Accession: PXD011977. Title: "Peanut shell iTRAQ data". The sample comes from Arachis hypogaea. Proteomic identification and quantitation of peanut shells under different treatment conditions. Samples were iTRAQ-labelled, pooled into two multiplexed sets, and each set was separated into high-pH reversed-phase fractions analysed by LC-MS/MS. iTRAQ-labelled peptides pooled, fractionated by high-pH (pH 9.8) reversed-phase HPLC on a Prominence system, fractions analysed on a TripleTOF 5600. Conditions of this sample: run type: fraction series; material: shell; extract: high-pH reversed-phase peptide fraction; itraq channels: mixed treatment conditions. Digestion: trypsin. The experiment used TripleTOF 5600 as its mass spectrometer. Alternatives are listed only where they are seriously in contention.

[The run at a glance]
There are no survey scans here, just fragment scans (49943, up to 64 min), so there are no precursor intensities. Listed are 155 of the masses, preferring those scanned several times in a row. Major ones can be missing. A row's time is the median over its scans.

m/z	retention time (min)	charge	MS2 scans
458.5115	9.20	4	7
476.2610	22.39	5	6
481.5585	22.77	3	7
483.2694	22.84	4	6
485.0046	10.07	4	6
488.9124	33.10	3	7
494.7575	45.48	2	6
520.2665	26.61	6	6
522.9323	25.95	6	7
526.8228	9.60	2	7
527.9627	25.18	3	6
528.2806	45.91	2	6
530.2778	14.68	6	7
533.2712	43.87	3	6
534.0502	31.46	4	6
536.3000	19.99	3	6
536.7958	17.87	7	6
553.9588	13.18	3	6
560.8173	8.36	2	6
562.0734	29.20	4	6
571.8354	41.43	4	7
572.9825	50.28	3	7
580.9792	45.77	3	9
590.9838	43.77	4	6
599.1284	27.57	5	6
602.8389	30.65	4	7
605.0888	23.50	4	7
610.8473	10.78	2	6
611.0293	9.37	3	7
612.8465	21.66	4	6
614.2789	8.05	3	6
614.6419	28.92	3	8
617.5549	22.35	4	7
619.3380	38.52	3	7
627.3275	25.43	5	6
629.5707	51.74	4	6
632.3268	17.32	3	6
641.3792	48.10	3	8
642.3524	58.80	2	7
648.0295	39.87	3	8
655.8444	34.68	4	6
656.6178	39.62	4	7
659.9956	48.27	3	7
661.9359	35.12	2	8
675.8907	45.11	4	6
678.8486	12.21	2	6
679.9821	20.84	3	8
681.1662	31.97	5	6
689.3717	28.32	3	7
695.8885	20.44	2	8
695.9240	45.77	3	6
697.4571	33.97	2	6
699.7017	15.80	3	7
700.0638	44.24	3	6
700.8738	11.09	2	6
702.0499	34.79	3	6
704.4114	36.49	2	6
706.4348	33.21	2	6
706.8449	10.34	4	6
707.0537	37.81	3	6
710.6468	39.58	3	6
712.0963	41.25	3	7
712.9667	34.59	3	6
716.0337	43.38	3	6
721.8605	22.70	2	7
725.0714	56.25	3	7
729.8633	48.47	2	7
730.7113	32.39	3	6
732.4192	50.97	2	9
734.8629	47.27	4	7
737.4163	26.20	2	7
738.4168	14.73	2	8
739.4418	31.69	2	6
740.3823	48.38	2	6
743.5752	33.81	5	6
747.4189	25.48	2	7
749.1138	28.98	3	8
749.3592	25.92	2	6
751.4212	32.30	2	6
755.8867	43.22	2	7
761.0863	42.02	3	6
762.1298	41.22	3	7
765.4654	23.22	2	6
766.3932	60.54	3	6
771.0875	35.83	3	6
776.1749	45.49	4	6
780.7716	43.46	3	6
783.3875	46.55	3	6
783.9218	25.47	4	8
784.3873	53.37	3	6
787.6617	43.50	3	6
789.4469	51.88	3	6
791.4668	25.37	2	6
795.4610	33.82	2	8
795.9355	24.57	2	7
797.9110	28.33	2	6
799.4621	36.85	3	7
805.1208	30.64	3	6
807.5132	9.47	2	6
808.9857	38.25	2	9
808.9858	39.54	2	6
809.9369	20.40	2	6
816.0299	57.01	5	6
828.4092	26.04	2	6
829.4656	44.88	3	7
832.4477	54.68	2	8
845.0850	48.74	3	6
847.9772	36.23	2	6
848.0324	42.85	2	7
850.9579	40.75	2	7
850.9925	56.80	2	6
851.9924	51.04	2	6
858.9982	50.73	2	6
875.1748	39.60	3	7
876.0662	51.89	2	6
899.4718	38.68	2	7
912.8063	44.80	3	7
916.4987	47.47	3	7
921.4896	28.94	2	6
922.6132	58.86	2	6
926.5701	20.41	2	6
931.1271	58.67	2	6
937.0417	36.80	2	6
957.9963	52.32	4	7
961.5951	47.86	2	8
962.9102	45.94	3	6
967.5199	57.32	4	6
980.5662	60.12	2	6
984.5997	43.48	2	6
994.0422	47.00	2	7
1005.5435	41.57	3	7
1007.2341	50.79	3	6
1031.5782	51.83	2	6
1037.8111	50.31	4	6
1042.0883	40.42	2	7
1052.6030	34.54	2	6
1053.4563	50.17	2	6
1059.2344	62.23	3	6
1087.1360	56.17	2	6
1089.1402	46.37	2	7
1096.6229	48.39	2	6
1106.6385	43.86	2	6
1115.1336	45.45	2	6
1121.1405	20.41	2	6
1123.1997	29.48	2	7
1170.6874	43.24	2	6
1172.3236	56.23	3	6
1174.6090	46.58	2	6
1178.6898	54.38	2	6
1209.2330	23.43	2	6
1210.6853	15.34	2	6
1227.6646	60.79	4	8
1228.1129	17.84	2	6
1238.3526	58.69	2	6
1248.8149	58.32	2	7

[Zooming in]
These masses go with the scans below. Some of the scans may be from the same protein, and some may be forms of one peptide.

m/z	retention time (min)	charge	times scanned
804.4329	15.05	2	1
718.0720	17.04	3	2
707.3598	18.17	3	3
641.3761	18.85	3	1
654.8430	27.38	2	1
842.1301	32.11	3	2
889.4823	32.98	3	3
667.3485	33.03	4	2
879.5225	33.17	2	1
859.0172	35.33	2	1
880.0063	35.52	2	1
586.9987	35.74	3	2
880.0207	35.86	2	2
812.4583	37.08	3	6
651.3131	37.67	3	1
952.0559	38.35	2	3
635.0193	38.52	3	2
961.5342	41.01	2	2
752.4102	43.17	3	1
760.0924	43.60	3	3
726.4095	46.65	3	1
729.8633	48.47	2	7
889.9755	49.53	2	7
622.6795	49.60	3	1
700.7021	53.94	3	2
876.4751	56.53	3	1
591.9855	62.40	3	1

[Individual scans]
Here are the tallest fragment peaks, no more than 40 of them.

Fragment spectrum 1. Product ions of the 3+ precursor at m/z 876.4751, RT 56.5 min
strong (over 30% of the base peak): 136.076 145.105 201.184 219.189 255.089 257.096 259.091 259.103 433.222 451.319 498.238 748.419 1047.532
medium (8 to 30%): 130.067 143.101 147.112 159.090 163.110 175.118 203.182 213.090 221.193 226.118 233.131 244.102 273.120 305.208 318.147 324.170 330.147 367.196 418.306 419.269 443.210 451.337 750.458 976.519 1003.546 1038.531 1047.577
Annotated peaks:
mz,ion
136.08,imm(Y)
318.15,internal PYG
418.31,b1
451.32,y1
748.42,b4
976.52,b6
1003.55,y5
1047.58,b7
Possible sequences:
1. [iTRAQ8plex]-ISENVEAPYGFLEFFEK[iTRAQ8plex]	90%
From: Bet v I/Major latex protein domain-containing protein (Ahy_A07g031749, A0A445C4Z4)

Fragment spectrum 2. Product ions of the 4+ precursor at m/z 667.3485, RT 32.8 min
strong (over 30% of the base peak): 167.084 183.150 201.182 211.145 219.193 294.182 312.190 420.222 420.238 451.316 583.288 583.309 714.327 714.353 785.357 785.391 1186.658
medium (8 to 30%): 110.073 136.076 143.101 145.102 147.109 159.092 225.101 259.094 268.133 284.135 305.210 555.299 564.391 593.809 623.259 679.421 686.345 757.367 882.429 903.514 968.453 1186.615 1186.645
Annotated peaks:
mz,ion
110.07,imm(H)
136.08,imm(Y)
159.09,imm(W)
294.18,internal TPI-H2O
305.21,intact tag
312.19,internal TPI
420.24,b1
451.32,y1
555.30,a2
583.31,b2
623.26,internal PWSHD
679.42,y3
686.35,a3
714.35,b3
785.39,b4
882.43,b5
903.51,y5
1186.66,y7
Possible sequences:
1. [iTRAQ8plex]-DYMAPSTPITVPWSHDLK[iTRAQ8plex]	99%
From: Inosine-5'-monophosphate dehydrogenase (Ahy_A02g006598, A0A445EAD2)

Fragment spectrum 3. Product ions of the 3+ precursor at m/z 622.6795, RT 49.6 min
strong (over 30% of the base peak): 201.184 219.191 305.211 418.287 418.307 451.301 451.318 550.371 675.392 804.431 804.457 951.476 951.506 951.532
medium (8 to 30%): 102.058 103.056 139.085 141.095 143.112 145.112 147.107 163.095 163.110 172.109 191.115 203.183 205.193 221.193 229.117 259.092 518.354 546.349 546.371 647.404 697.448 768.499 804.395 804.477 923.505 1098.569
Annotated peaks:
mz,ion
305.21,intact tag
418.29,b1
451.32,y1
518.35,a2
546.35,b2
647.40,a3
675.39,b3
697.45,y3
768.50,y4
804.43,b4
923.51,a5
951.51,b5
1098.57,b6
Possible sequences:
1. [iTRAQ8plex]-IQEEFFAFVK[iTRAQ8plex]	95%
From: Manganese-transporting ATPase PDR2 (Ahy_A08g041056, A0A445C1J5)

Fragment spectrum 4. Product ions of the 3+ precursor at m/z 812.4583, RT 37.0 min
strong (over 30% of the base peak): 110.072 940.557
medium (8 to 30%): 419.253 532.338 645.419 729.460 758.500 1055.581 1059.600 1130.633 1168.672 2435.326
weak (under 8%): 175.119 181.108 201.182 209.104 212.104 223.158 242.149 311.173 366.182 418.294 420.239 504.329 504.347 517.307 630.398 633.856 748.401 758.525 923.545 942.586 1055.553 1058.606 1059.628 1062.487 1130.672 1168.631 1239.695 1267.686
Annotated peaks:
mz,ion
110.07,imm(H)
175.12,y1
181.11,internal AH-CO
209.10,internal AH
212.10,internal PN
242.15,internal LQ
419.25,b1
504.35,a2
517.31,y4
532.34,b2
630.40,y5
645.42,b3
729.46,y6
748.40,b11 2+
758.50,b4
923.55,y8-NH3
940.56,y8
1055.58,y9
1059.60,b7
1130.63,b8
1168.67,y10
1239.70,a9
1267.69,b9
Possible sequences:
1. [iTRAQ8plex]-NLILQ[Deamidated]GDAHIDPNVLQLTR	85%
From: Lectin (Ahy_B09g098987, A0A444XSL0)

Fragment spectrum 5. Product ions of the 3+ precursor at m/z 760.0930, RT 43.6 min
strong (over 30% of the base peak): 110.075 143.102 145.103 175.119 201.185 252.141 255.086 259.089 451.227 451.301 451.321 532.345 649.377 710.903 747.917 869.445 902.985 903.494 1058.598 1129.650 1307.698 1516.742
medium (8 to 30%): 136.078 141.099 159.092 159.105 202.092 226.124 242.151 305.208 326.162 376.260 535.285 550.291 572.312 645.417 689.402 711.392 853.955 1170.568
Annotated peaks:
mz,ion
305.21,intact tag
532.35,b2
645.42,b3
747.92,b11 2+
902.99,b14 2+
903.49,b14 2+ 13C
1058.60,b7
1129.65,b8
Possible sequences:
1. [iTRAQ8plex]-NLILQGDAHIDPNVLQLT	55%
From: Lectin (Ahy_B09g098987, A0A444XSL0), if the peptide is right

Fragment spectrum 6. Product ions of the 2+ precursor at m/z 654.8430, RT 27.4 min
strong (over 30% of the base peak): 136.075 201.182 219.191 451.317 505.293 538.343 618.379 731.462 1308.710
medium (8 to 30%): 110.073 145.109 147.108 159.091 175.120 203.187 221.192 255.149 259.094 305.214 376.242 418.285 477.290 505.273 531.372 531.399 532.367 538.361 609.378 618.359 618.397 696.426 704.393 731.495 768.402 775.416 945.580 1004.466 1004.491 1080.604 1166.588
Annotated peaks:
mz,ion
159.09,imm(W)
175.12,y1
255.15,y2-NH3
305.21,intact tag
704.39,b5
775.42,y6
Possible sequences:
1. [iTRAQ8plex]-GGDLGWFPR	75%
From: Peptidyl-prolyl cis-trans isomerase (Ahy_B03g068852, A0A0A6ZDY1), if the peptide is right

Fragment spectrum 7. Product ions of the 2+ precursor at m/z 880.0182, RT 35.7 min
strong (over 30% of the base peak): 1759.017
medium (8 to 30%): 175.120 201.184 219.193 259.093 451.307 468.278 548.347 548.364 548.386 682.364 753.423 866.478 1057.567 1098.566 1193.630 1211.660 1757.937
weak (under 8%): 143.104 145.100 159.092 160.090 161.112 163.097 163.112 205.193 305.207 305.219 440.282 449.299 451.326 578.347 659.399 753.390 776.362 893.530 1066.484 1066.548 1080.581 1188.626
Annotated peaks:
mz,ion
305.21,intact tag
440.28,a1
451.33,y1
468.28,b1
548.36,y2
682.36,b3
753.42,b4
866.48,b5
893.53,y5
1080.58,b7-H2O
1098.57,b7
1193.63,b8-H2O
1211.66,b8
1759.02,precursor
Possible sequences:
1. [iTRAQ8plex]-YVDAIMTIPK[iTRAQ8plex]	99%
From: UDP-arabinopyranose mutase (Ahy_A04g017468, A0A445DB36)

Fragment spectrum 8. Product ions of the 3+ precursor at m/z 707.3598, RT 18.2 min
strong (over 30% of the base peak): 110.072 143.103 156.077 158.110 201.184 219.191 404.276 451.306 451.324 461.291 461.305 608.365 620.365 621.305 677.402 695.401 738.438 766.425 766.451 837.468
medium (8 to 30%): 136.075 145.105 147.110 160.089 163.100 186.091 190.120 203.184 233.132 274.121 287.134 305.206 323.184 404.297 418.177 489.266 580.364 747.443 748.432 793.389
Annotated peaks:
mz,ion
110.07,imm(H)
156.08,y1
287.13,internal TGQ
404.28,b1
461.31,b2
489.27,y4-H2O
608.37,b3
677.40,b4-H2O
695.40,b4
738.44,a5
748.43,b5-H2O
766.45,b5
837.47,b6
Possible sequences:
1. [iTRAQ8plex]-VGFSAATGQQFQSHTLH	85%
From: Lectin (Ahy_B09g098987, A0A444XSL0)

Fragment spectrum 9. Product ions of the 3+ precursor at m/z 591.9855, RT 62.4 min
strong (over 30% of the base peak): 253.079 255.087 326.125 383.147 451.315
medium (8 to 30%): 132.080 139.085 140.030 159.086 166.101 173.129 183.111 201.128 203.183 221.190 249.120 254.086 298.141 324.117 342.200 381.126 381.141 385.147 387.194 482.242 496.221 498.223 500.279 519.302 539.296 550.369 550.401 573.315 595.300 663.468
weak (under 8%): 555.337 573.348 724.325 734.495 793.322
Annotated peaks: -
Possible sequences: no reliable match

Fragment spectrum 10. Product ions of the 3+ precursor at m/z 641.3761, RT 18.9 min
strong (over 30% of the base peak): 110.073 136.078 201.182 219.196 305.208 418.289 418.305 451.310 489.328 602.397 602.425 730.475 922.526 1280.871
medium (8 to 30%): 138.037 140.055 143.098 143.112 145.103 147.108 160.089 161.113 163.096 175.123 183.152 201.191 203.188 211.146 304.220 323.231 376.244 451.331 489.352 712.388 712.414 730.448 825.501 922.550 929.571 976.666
Annotated peaks:
mz,ion
418.29,b1
451.31,y1
489.33,b2
602.43,b3
712.41,y4
730.48,b4
825.50,y5
922.55,y6
929.57,b6
Possible sequences:
1. [iTRAQ8plex]-LALQQAAPLSSSK[iTRAQ8plex]	99%
From: Protein argonaute (Ahy_A03g016983, A0A445E4X2)

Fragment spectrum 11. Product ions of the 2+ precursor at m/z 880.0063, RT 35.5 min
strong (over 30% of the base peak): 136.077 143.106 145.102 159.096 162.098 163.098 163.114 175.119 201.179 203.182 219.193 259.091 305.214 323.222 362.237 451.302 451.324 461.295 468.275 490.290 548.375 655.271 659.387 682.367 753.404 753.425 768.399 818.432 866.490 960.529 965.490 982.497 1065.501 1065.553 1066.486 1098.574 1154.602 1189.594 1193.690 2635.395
The same precursor as scan 7 and at about the same time. The peaks in common include that scan's b1, b3, b5, b7, y1 and y2.
Annotated peaks:
mz,ion
136.08,imm(Y)
305.21,intact tag
451.32,y1
468.28,b1
548.38,y2
682.37,b3
753.40,b4
866.49,b5
1098.57,b7
Possible sequences:
1. [iTRAQ8plex]-YVDAIMTIPK[iTRAQ8plex]	99%
From: UDP-arabinopyranose mutase (Ahy_A04g017468, A0A445DB36)

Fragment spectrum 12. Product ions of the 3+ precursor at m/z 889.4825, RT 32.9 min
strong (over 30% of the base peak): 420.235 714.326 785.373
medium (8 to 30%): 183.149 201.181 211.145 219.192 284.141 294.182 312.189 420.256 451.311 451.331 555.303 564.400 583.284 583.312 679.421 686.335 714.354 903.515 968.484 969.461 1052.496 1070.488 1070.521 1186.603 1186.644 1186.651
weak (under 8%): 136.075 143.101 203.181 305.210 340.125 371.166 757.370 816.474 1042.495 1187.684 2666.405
The same neutral mass as scan 2, at another charge and at about the same time. The peaks in common include scan 2's b1, b2, b3, b4, y1, y3, y5 and y7.
Annotated peaks:
mz,ion
136.08,imm(Y)
183.15,internal PI-CO
211.15,internal PI
294.18,internal TPI-H2O
305.21,intact tag
312.19,internal TPI
340.13,internal SHD
420.24,b1
451.31,y1
555.30,a2
564.40,y2
583.31,b2
679.42,y3
686.34,a3
714.35,b3
785.37,b4
816.47,y4
903.52,y5
969.46,b6
1052.50,b7-H2O
1070.52,b7
1186.65,y7
2666.41,precursor
Possible sequences:
1. [iTRAQ8plex]-DYMAPSTPITVPWSHDLK[iTRAQ8plex]	99%
From: Inosine-5'-monophosphate dehydrogenase (Ahy_A02g006598, A0A445EAD2)

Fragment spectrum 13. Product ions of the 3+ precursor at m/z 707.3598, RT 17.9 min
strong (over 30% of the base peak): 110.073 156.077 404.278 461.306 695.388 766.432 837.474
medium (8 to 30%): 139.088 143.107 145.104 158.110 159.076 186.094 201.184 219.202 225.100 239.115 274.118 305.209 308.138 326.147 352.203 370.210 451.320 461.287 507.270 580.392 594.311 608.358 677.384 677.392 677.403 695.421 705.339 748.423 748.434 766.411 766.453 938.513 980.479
The same precursor as scan 8 and at about the same time. Shared peaks include scan 8's b1, b2, b6 and y1.
Annotated peaks:
mz,ion
110.07,imm(H)
156.08,y1
159.08,internal SA
225.10,internal SH
239.12,internal HT
308.14,internal SHT-H2O
326.15,internal SHT
352.20,y3-H2O
370.21,y3
404.28,b1
461.31,b2
507.27,y4
594.31,y5
677.39,b4-H2O
705.34,y6-NH3
748.43,b5-H2O
766.43,b5
837.47,b6
938.51,b7
Possible sequences:
1. [iTRAQ8plex]-VGFSAATGQQFQSHTLH	99%
From: Lectin (Ahy_B09g098987, A0A444XSL0)

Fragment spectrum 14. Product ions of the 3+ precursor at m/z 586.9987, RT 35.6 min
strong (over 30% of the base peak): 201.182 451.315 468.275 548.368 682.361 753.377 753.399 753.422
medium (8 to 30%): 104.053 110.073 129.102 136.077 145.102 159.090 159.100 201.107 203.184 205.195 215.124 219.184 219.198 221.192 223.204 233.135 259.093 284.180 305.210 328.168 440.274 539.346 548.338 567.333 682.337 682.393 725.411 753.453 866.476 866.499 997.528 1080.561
Same neutral mass as scan 11, in a different charge state and at about the same time. Recurring here: that scan's b1, b3, b4, b5, y1 and y2.
Annotated peaks:
mz,ion
104.05,imm(M)
136.08,imm(Y)
305.21,intact tag
440.27,a1
451.32,y1
468.28,b1
539.35,y7 2+
548.37,y2
567.33,b2
682.36,b3
725.41,a4
753.40,b4
866.50,b5
997.53,b6
1080.56,b7-H2O
Possible sequences:
1. [iTRAQ8plex]-YVDAIMTIPK[iTRAQ8plex]	99%
From: UDP-arabinopyranose mutase (Ahy_A04g017468, A0A445DB36)

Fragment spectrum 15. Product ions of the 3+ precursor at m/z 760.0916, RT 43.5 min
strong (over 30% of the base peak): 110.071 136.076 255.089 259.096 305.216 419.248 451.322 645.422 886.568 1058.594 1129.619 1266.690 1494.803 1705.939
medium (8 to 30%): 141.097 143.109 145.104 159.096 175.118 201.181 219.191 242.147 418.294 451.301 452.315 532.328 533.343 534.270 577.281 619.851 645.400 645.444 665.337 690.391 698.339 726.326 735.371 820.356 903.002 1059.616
Relative to scan 4, this peptide measures about 157.10 Da lighter. Recurring here: scan 4's b1, b2 and b3.
Annotated peaks:
mz,ion
110.07,imm(H)
419.25,b1
532.33,b2
645.42,b3
690.39,b10 2+
886.57,b5
903.00,b14 2+
1058.59,b7
1129.62,b8
1266.69,b9
1494.80,b11
1705.94,b13
Possible sequences:
1. [iTRAQ8plex]-NLILQGDAHIDPNVLQLT	99%
From: Lectin (Ahy_B09g098987, A0A444XSL0)

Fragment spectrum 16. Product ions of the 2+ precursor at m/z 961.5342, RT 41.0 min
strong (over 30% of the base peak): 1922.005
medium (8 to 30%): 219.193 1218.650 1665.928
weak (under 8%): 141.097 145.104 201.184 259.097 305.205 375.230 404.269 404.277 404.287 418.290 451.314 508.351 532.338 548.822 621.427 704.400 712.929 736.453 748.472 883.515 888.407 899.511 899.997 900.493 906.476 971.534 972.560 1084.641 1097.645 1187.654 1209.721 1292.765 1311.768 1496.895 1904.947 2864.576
Annotated peaks:
mz,ion
375.23,y3
404.28,b1
532.34,b2
704.40,b4
906.48,y8
1218.65,y11
Possible sequences:
1. [iTRAQ8plex]-VQGDQLATGIMESLR	90%
From: Diacylglycerol kinase (Ahy_A08g039720, A0A445BX33)

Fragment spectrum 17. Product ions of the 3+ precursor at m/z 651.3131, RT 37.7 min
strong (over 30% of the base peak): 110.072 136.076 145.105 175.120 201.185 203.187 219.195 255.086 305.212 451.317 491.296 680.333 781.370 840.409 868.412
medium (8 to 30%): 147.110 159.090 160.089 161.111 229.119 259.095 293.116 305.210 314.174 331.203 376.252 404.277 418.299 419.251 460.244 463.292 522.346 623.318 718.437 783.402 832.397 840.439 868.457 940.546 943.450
Annotated peaks:
mz,ion
136.08,imm(Y)
159.09,imm(W)
175.12,y1
305.21,intact tag
331.20,y3
460.24,y4
463.29,a1
491.30,b1
623.32,y5
680.33,y6
781.37,y7
783.40,b3
840.41,b4
868.41,y8
Possible sequences:
1. [iTRAQ8plex]-WYEGMLSTGYEGVR	99%
From: magnesium chelatase (Ahy_B02g060283, A0A445AIA6)

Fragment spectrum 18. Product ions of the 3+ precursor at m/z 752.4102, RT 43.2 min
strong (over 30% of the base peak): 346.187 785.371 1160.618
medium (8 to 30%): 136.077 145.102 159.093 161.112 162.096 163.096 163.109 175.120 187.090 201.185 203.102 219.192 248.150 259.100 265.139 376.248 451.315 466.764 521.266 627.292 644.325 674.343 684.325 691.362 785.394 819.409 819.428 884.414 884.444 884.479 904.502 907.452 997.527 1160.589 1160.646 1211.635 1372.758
Annotated peaks:
mz,ion
136.08,imm(Y)
175.12,y1
346.19,b3 2+
466.76,b5 2+
521.27,y5
674.34,b3-NH3
684.33,y6
691.36,b3
785.37,y7
819.43,b4
884.44,y8
997.53,y9
Possible sequences:
1. [iTRAQ8plex]-RDDQILNVLVTYTASSR	99%
From: Lectin (Ahy_B09g098987, A0A444XSL0)

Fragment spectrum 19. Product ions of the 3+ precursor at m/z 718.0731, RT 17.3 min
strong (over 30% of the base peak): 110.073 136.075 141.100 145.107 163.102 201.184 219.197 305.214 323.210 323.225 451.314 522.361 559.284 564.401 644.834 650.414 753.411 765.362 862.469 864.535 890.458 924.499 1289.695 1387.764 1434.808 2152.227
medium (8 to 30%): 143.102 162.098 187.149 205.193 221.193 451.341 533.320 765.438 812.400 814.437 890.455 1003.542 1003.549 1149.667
Annotated peaks:
mz,ion
110.07,imm(H)
136.08,imm(Y)
451.31,y1
564.40,y2
644.83,b9 2+
753.41,b4
862.47,a5
864.54,y5
890.46,b5
1003.55,b6
1149.67,y8
1387.76,b10
Possible sequences:
1. [iTRAQ8plex]-PSYTHIGIDVNSIK[iTRAQ8plex]	99%
From: Lectin (Ahy_B09g098987, A0A444XSL0)

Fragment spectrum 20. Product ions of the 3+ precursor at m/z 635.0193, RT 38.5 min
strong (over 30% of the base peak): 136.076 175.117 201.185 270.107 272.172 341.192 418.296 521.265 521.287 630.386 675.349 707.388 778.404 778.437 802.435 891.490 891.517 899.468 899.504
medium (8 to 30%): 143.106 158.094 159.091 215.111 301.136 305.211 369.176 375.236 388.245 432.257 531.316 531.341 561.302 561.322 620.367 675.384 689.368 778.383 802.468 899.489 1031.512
Annotated peaks:
mz,ion
158.09,y1-NH3
175.12,y1
215.11,y2-NH3
270.11,internal PGD
305.21,intact tag
369.18,internal PGDV
418.30,b1
432.26,y4
531.32,y5
630.39,y6
778.44,b5
802.44,y8
891.52,b6
899.49,y9
Possible sequences:
1. [iTRAQ8plex]-LSGTDLLPGDVVSIGR	99%
From: Manganese-transporting ATPase PDR2 (Ahy_A08g041056, A0A445C1J5)

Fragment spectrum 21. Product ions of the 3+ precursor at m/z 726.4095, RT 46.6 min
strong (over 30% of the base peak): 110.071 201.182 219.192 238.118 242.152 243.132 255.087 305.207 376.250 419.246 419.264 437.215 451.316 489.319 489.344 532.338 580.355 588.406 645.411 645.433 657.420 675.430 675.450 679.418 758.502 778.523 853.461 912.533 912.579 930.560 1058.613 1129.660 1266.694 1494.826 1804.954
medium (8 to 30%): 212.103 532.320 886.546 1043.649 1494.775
Against scan 15, the neutral mass is about 101.05 Da lighter. Shared peaks include that scan's b2, b3, b7, b9 and b11.
Annotated peaks:
mz,ion
110.07,imm(H)
242.15,y2-H2O
243.13,y2-NH3
437.22,internal DAHI
532.34,b2
645.43,b3
758.50,b4
853.46,b13 2+
1058.61,b7
1129.66,b8
1266.69,b9
1494.83,b11
1804.95,b14
Possible sequences:
1. [iTRAQ8plex]-NLILQGDAHIDPNVLQL	99%
From: Lectin (Ahy_B09g098987, A0A444XSL0)

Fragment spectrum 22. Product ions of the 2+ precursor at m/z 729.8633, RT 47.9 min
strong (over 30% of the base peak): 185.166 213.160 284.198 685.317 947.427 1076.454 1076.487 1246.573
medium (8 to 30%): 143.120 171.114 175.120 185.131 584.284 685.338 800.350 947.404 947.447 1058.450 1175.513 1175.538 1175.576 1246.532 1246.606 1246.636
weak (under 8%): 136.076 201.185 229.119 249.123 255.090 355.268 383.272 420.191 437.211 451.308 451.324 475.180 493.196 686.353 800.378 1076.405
Annotated peaks:
mz,ion
171.11,internal AV
175.12,y1
185.13,internal IA
185.17,a2
213.16,b2
229.12,internal VE
249.12,internal TF
284.20,b3
355.27,a4
383.27,b4
420.19,y3-NH3
437.21,y3
493.20,internal EFDT
584.28,y4
685.34,y5
800.35,y6
947.43,y7
1058.45,y8-H2O
1175.54,y9
1246.57,y10
Possible sequences:
1. VIAVEFDTFFDR	99%
From: a variant or close relative of Lectin (Ahy_B09g098987, A0A444XSL0)

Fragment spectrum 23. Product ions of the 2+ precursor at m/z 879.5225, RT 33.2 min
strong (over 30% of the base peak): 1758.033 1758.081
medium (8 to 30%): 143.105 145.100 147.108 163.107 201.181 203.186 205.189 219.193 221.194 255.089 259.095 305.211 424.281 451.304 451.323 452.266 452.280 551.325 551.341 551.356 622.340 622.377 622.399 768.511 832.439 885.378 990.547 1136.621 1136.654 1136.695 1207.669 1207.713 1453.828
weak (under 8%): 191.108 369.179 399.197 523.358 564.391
Annotated peaks:
mz,ion
305.21,intact tag
424.28,a1
451.32,y1
452.28,b1
523.36,a2
551.36,b2
564.39,y2
622.38,b3
990.55,b7
1136.65,y8
1207.71,y9
1758.03,precursor
Possible sequences:
1. [iTRAQ8plex]-FVAPVGDGFLK[iTRAQ8plex]	99%
From: Glycosyltransferase (Ahy_A09g042182, A0A445BF12)

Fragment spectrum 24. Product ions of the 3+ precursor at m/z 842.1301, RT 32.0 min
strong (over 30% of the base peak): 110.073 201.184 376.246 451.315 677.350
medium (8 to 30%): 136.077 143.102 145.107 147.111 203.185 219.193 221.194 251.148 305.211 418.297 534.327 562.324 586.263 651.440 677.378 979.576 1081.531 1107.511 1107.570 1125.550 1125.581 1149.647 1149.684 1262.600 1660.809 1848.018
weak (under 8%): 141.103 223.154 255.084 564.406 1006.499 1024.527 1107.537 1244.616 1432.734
Relative to scan 19, the neutral mass is about 372.17 Da heavier. Shared peaks include that scan's y1, y2 and y8.
Annotated peaks:
mz,ion
110.07,imm(H)
136.08,imm(Y)
223.15,internal HI-CO
251.15,internal HI
305.21,intact tag
376.25,b1
451.32,y1
534.33,a2
562.32,b2
564.41,y2
586.26,internal PSYTH
651.44,y3
677.35,b3
979.58,y6
1006.50,b6-H2O
1107.54,b7-H2O
1125.55,b7
1149.68,y8
1244.62,b8-H2O
1262.60,b8
1432.73,b10
1660.81,b12
1848.02,y14
Possible sequences:
1. [iTRAQ8plex]-AWDPSYTHIGIDVNSIK[iTRAQ8plex]	99%
From: Lectin (Ahy_B09g098987, A0A444XSL0)

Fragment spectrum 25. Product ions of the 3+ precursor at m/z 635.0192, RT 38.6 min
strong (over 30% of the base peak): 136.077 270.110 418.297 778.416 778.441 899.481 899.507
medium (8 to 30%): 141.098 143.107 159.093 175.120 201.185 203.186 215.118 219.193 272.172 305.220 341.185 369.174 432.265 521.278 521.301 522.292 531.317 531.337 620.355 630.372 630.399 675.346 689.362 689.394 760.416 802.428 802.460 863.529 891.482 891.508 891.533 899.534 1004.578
The same precursor as scan 20 and at about the same time. The peaks in common include that scan's b1, b6, y1, y4, y5, y6, y8 and y9.
Annotated peaks:
mz,ion
175.12,y1
215.12,y2-NH3
270.11,internal PGD
369.17,internal PGDV
418.30,b1
432.27,y4
531.32,y5
630.40,y6
760.42,b5-H2O
778.42,b5
802.43,y8
891.51,b6
899.51,y9
1004.58,b7
Possible sequences:
1. [iTRAQ8plex]-LSGTDLLPGDVVSIGR	99%
From: Manganese-transporting ATPase PDR2 (Ahy_A08g041056, A0A445C1J5)

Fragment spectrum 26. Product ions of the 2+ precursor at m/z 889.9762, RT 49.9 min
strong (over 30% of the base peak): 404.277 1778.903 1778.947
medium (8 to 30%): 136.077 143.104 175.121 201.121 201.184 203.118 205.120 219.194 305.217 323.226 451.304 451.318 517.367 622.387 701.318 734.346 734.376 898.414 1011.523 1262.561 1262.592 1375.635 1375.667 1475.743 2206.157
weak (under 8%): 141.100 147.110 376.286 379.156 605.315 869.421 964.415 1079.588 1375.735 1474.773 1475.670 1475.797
Annotated peaks:
mz,ion
136.08,imm(Y)
175.12,y1
376.29,a1
404.28,b1
517.37,b2
701.32,y5
1262.56,y10
1375.67,y11
Possible sequences:
1. [iTRAQ8plex]-VIAVEFDTFYDR	90%
From: Lectin (Ahy_B09g098987, A0A444XSL0)

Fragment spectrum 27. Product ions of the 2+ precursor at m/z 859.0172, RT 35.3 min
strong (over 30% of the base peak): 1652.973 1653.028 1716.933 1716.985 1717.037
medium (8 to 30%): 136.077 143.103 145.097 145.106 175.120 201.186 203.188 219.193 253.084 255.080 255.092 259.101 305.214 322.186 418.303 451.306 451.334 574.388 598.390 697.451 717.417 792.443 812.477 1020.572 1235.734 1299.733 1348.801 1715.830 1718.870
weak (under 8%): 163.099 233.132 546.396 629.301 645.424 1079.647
Annotated peaks:
mz,ion
305.21,intact tag
418.30,b1
546.40,a3
574.39,b3
598.39,y2
645.42,b4
697.45,y3
812.48,y4
1020.57,b7
1079.65,y7-CH4SO
1235.73,y9-CH4SO
1299.73,y9
Possible sequences:
1. [iTRAQ8plex]-IGVAM[Oxidation]LDVFK[iTRAQ8plex]	90%
From: Succinate--CoA ligase [ADP-forming] subunit alpha, mitochondrial (Ahy_B05g074385, A0A444YYS4)

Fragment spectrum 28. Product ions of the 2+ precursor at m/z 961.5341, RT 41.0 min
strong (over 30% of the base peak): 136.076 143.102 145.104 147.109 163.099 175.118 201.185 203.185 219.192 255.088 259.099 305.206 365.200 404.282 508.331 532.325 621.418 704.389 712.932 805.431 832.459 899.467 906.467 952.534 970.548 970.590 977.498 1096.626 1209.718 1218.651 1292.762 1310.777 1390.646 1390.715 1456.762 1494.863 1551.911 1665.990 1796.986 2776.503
Same precursor as scan 16 and at about the same time. Shared peaks include that scan's b1, b4, y8 and y11.
Annotated peaks:
mz,ion
175.12,y1
404.28,b1
704.39,b4
805.43,y7
832.46,b5
906.47,y8
977.50,y9
1218.65,y11
1390.72,y13
Possible sequences:
1. [iTRAQ8plex]-VQGDQLATGIMESLR	99%
From: Diacylglycerol kinase (Ahy_A08g039720, A0A445BX33)

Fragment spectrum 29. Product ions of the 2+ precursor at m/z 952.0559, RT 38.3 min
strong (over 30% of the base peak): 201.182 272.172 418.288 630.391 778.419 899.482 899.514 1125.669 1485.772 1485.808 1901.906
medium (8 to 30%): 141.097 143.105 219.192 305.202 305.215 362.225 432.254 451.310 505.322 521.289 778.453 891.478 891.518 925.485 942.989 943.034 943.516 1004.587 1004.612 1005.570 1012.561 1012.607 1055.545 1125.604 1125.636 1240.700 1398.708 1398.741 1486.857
The same neutral mass as scan 20, in a different charge state and at about the same time. The peaks in common include scan 20's b1, b5, b6, y4, y6 and y9.
Annotated peaks:
mz,ion
418.29,b1
432.25,y4
505.32,b2
630.39,y6
778.42,b5
891.52,b6
899.48,y9
943.03,precursor-H2O 2+
943.52,precursor-NH3 2+
1004.59,b7
1012.56,y10
1125.67,y11
1240.70,y12
1398.74,y14
1485.81,y15
Possible sequences:
1. [iTRAQ8plex]-LSGTDLLPGDVVSIGR	99%
From: Manganese-transporting ATPase PDR2 (Ahy_A08g041056, A0A445C1J5)

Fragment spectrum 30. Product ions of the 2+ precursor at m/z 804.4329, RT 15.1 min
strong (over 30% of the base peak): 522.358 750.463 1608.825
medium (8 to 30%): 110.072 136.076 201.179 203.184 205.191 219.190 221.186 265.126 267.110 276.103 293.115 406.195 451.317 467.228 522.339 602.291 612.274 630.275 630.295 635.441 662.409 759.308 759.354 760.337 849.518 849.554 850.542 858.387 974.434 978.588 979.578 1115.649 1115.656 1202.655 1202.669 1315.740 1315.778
Annotated peaks:
mz,ion
110.07,imm(H)
136.08,imm(Y)
267.11,internal HE
293.12,b2
406.20,b3
451.32,y1
467.23,internal ELSH
522.36,y2
602.29,a5
612.27,b5-H2O
630.30,b5
635.44,y3
750.46,y4
849.52,y5
858.39,b7
978.59,y6
1115.65,y7
1202.67,y8
1315.74,y9
Possible sequences:
1. YELSHEVDLAK[iTRAQ8plex]	99%
From: a variant or close relative of Lectin (Ahy_B09g098987, A0A444XSL0)

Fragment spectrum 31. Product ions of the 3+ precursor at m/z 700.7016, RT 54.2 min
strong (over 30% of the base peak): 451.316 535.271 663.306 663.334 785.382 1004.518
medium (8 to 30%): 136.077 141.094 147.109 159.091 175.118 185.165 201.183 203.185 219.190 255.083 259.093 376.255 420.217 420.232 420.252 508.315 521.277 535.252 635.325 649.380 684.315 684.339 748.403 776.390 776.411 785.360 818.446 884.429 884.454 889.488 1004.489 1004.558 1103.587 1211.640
Compared with scan 18, this peptide measures about 155.13 Da lighter. The peaks in common include that scan's y1, y5, y6, y7 and y8.
Annotated peaks:
mz,ion
136.08,imm(Y)
175.12,y1
420.22,y4
420.23,b1
521.28,y5
535.27,b2
635.33,a3
663.33,b3
684.34,y6
776.41,b4
785.38,y7
884.45,y8
889.49,b5
1004.52,b6
1103.59,b7
1211.64,y11
Possible sequences:
1. [iTRAQ8plex]-DDQILN[Deamidated]VLVTYTASSR	99%
From: Lectin (Ahy_B09g098987, A0A444XSL0)

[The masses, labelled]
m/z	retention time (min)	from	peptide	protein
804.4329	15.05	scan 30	YELSHEVDLAK[iTRAQ8plex]	a variant or close relative of Lectin (A0A444XSL0)
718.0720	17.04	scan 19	[iTRAQ8plex]-PSYTHIGIDVNSIK[iTRAQ8plex]	Lectin (A0A444XSL0)
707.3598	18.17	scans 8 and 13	[iTRAQ8plex]-VGFSAATGQQFQSHTLH	Lectin (A0A444XSL0)
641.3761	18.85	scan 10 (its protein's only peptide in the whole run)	[iTRAQ8plex]-LALQQAAPLSSSK[iTRAQ8plex]	Protein argonaute (A0A445E4X2) (rests on one peptide)
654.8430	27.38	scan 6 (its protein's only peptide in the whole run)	[iTRAQ8plex]-GGDLGWFPR (uncertain)	Peptidyl-prolyl cis-trans isomerase (A0A0A6ZDY1), if the peptide is right (rests on one peptide)
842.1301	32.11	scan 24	[iTRAQ8plex]-AWDPSYTHIGIDVNSIK[iTRAQ8plex]	Lectin (A0A444XSL0)
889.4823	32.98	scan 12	[iTRAQ8plex]-DYMAPSTPITVPWSHDLK[iTRAQ8plex]	Inosine-5'-monophosphate dehydrogenase (A0A445EAD2)
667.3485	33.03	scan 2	[iTRAQ8plex]-DYMAPSTPITVPWSHDLK[iTRAQ8plex]	Inosine-5'-monophosphate dehydrogenase (A0A445EAD2)
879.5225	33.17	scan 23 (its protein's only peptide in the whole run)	[iTRAQ8plex]-FVAPVGDGFLK[iTRAQ8plex]	Glycosyltransferase (A0A445BF12) (rests on one peptide)
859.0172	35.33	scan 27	[iTRAQ8plex]-IGVAM[Oxidation]LDVFK[iTRAQ8plex]	Succinate--CoA ligase [ADP-forming] subunit alpha, mitochondrial (A0A444YYS4)
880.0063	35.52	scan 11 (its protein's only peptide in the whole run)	[iTRAQ8plex]-YVDAIMTIPK[iTRAQ8plex]	UDP-arabinopyranose mutase (A0A445DB36) (rests on one peptide)
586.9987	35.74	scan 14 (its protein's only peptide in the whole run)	[iTRAQ8plex]-YVDAIMTIPK[iTRAQ8plex]	UDP-arabinopyranose mutase (A0A445DB36) (rests on one peptide)
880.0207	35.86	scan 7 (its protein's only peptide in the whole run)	[iTRAQ8plex]-YVDAIMTIPK[iTRAQ8plex]	UDP-arabinopyranose mutase (A0A445DB36) (rests on one peptide)
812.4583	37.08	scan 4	[iTRAQ8plex]-NLILQ[Deamidated]GDAHIDPNVLQLTR	Lectin (A0A444XSL0)
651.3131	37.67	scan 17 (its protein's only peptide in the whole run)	[iTRAQ8plex]-WYEGMLSTGYEGVR	magnesium chelatase (A0A445AIA6) (rests on one peptide)
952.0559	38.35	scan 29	[iTRAQ8plex]-LSGTDLLPGDVVSIGR	Manganese-transporting ATPase PDR2 (A0A445C1J5)
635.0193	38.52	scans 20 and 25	[iTRAQ8plex]-LSGTDLLPGDVVSIGR	Manganese-transporting ATPase PDR2 (A0A445C1J5)
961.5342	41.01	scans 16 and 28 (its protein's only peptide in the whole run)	[iTRAQ8plex]-VQGDQLATGIMESLR	Diacylglycerol kinase (A0A445BX33) (rests on one peptide)
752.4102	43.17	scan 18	[iTRAQ8plex]-RDDQILNVLVTYTASSR	Lectin (A0A444XSL0)
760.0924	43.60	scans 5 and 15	[iTRAQ8plex]-NLILQGDAHIDPNVLQLT	Lectin (A0A444XSL0)
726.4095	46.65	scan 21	[iTRAQ8plex]-NLILQGDAHIDPNVLQL	Lectin (A0A444XSL0)
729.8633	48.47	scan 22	VIAVEFDTFFDR	a variant or close relative of Lectin (A0A444XSL0)
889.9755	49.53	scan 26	[iTRAQ8plex]-VIAVEFDTFYDR	Lectin (A0A444XSL0)
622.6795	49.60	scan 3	[iTRAQ8plex]-IQEEFFAFVK[iTRAQ8plex]	Manganese-transporting ATPase PDR2 (A0A445C1J5)
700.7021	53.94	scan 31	[iTRAQ8plex]-DDQILN[Deamidated]VLVTYTASSR	Lectin (A0A444XSL0)
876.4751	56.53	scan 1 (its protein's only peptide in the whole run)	[iTRAQ8plex]-ISENVEAPYGFLEFFEK[iTRAQ8plex]	Bet v I/Major latex protein domain-containing protein (A0A445C4Z4) (rests on one peptide)
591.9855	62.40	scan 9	unlabelled	-

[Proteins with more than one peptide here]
- Scans 3, 20, 25 and 29: 2 peptides of Manganese-transporting ATPase PDR2 (Ahy_A08g041056, A0A445C1J5). These scans cover residues 334-349 and 662-671 of its 1248 residues.
- Scans 4, 8, 13, 15, 18, 19, 21, 22, 24, 26, 30 and 31: 11 peptides of Lectin (Ahy_B09g098987, A0A444XSL0) or of its close relatives. Scan 5 may belong here too.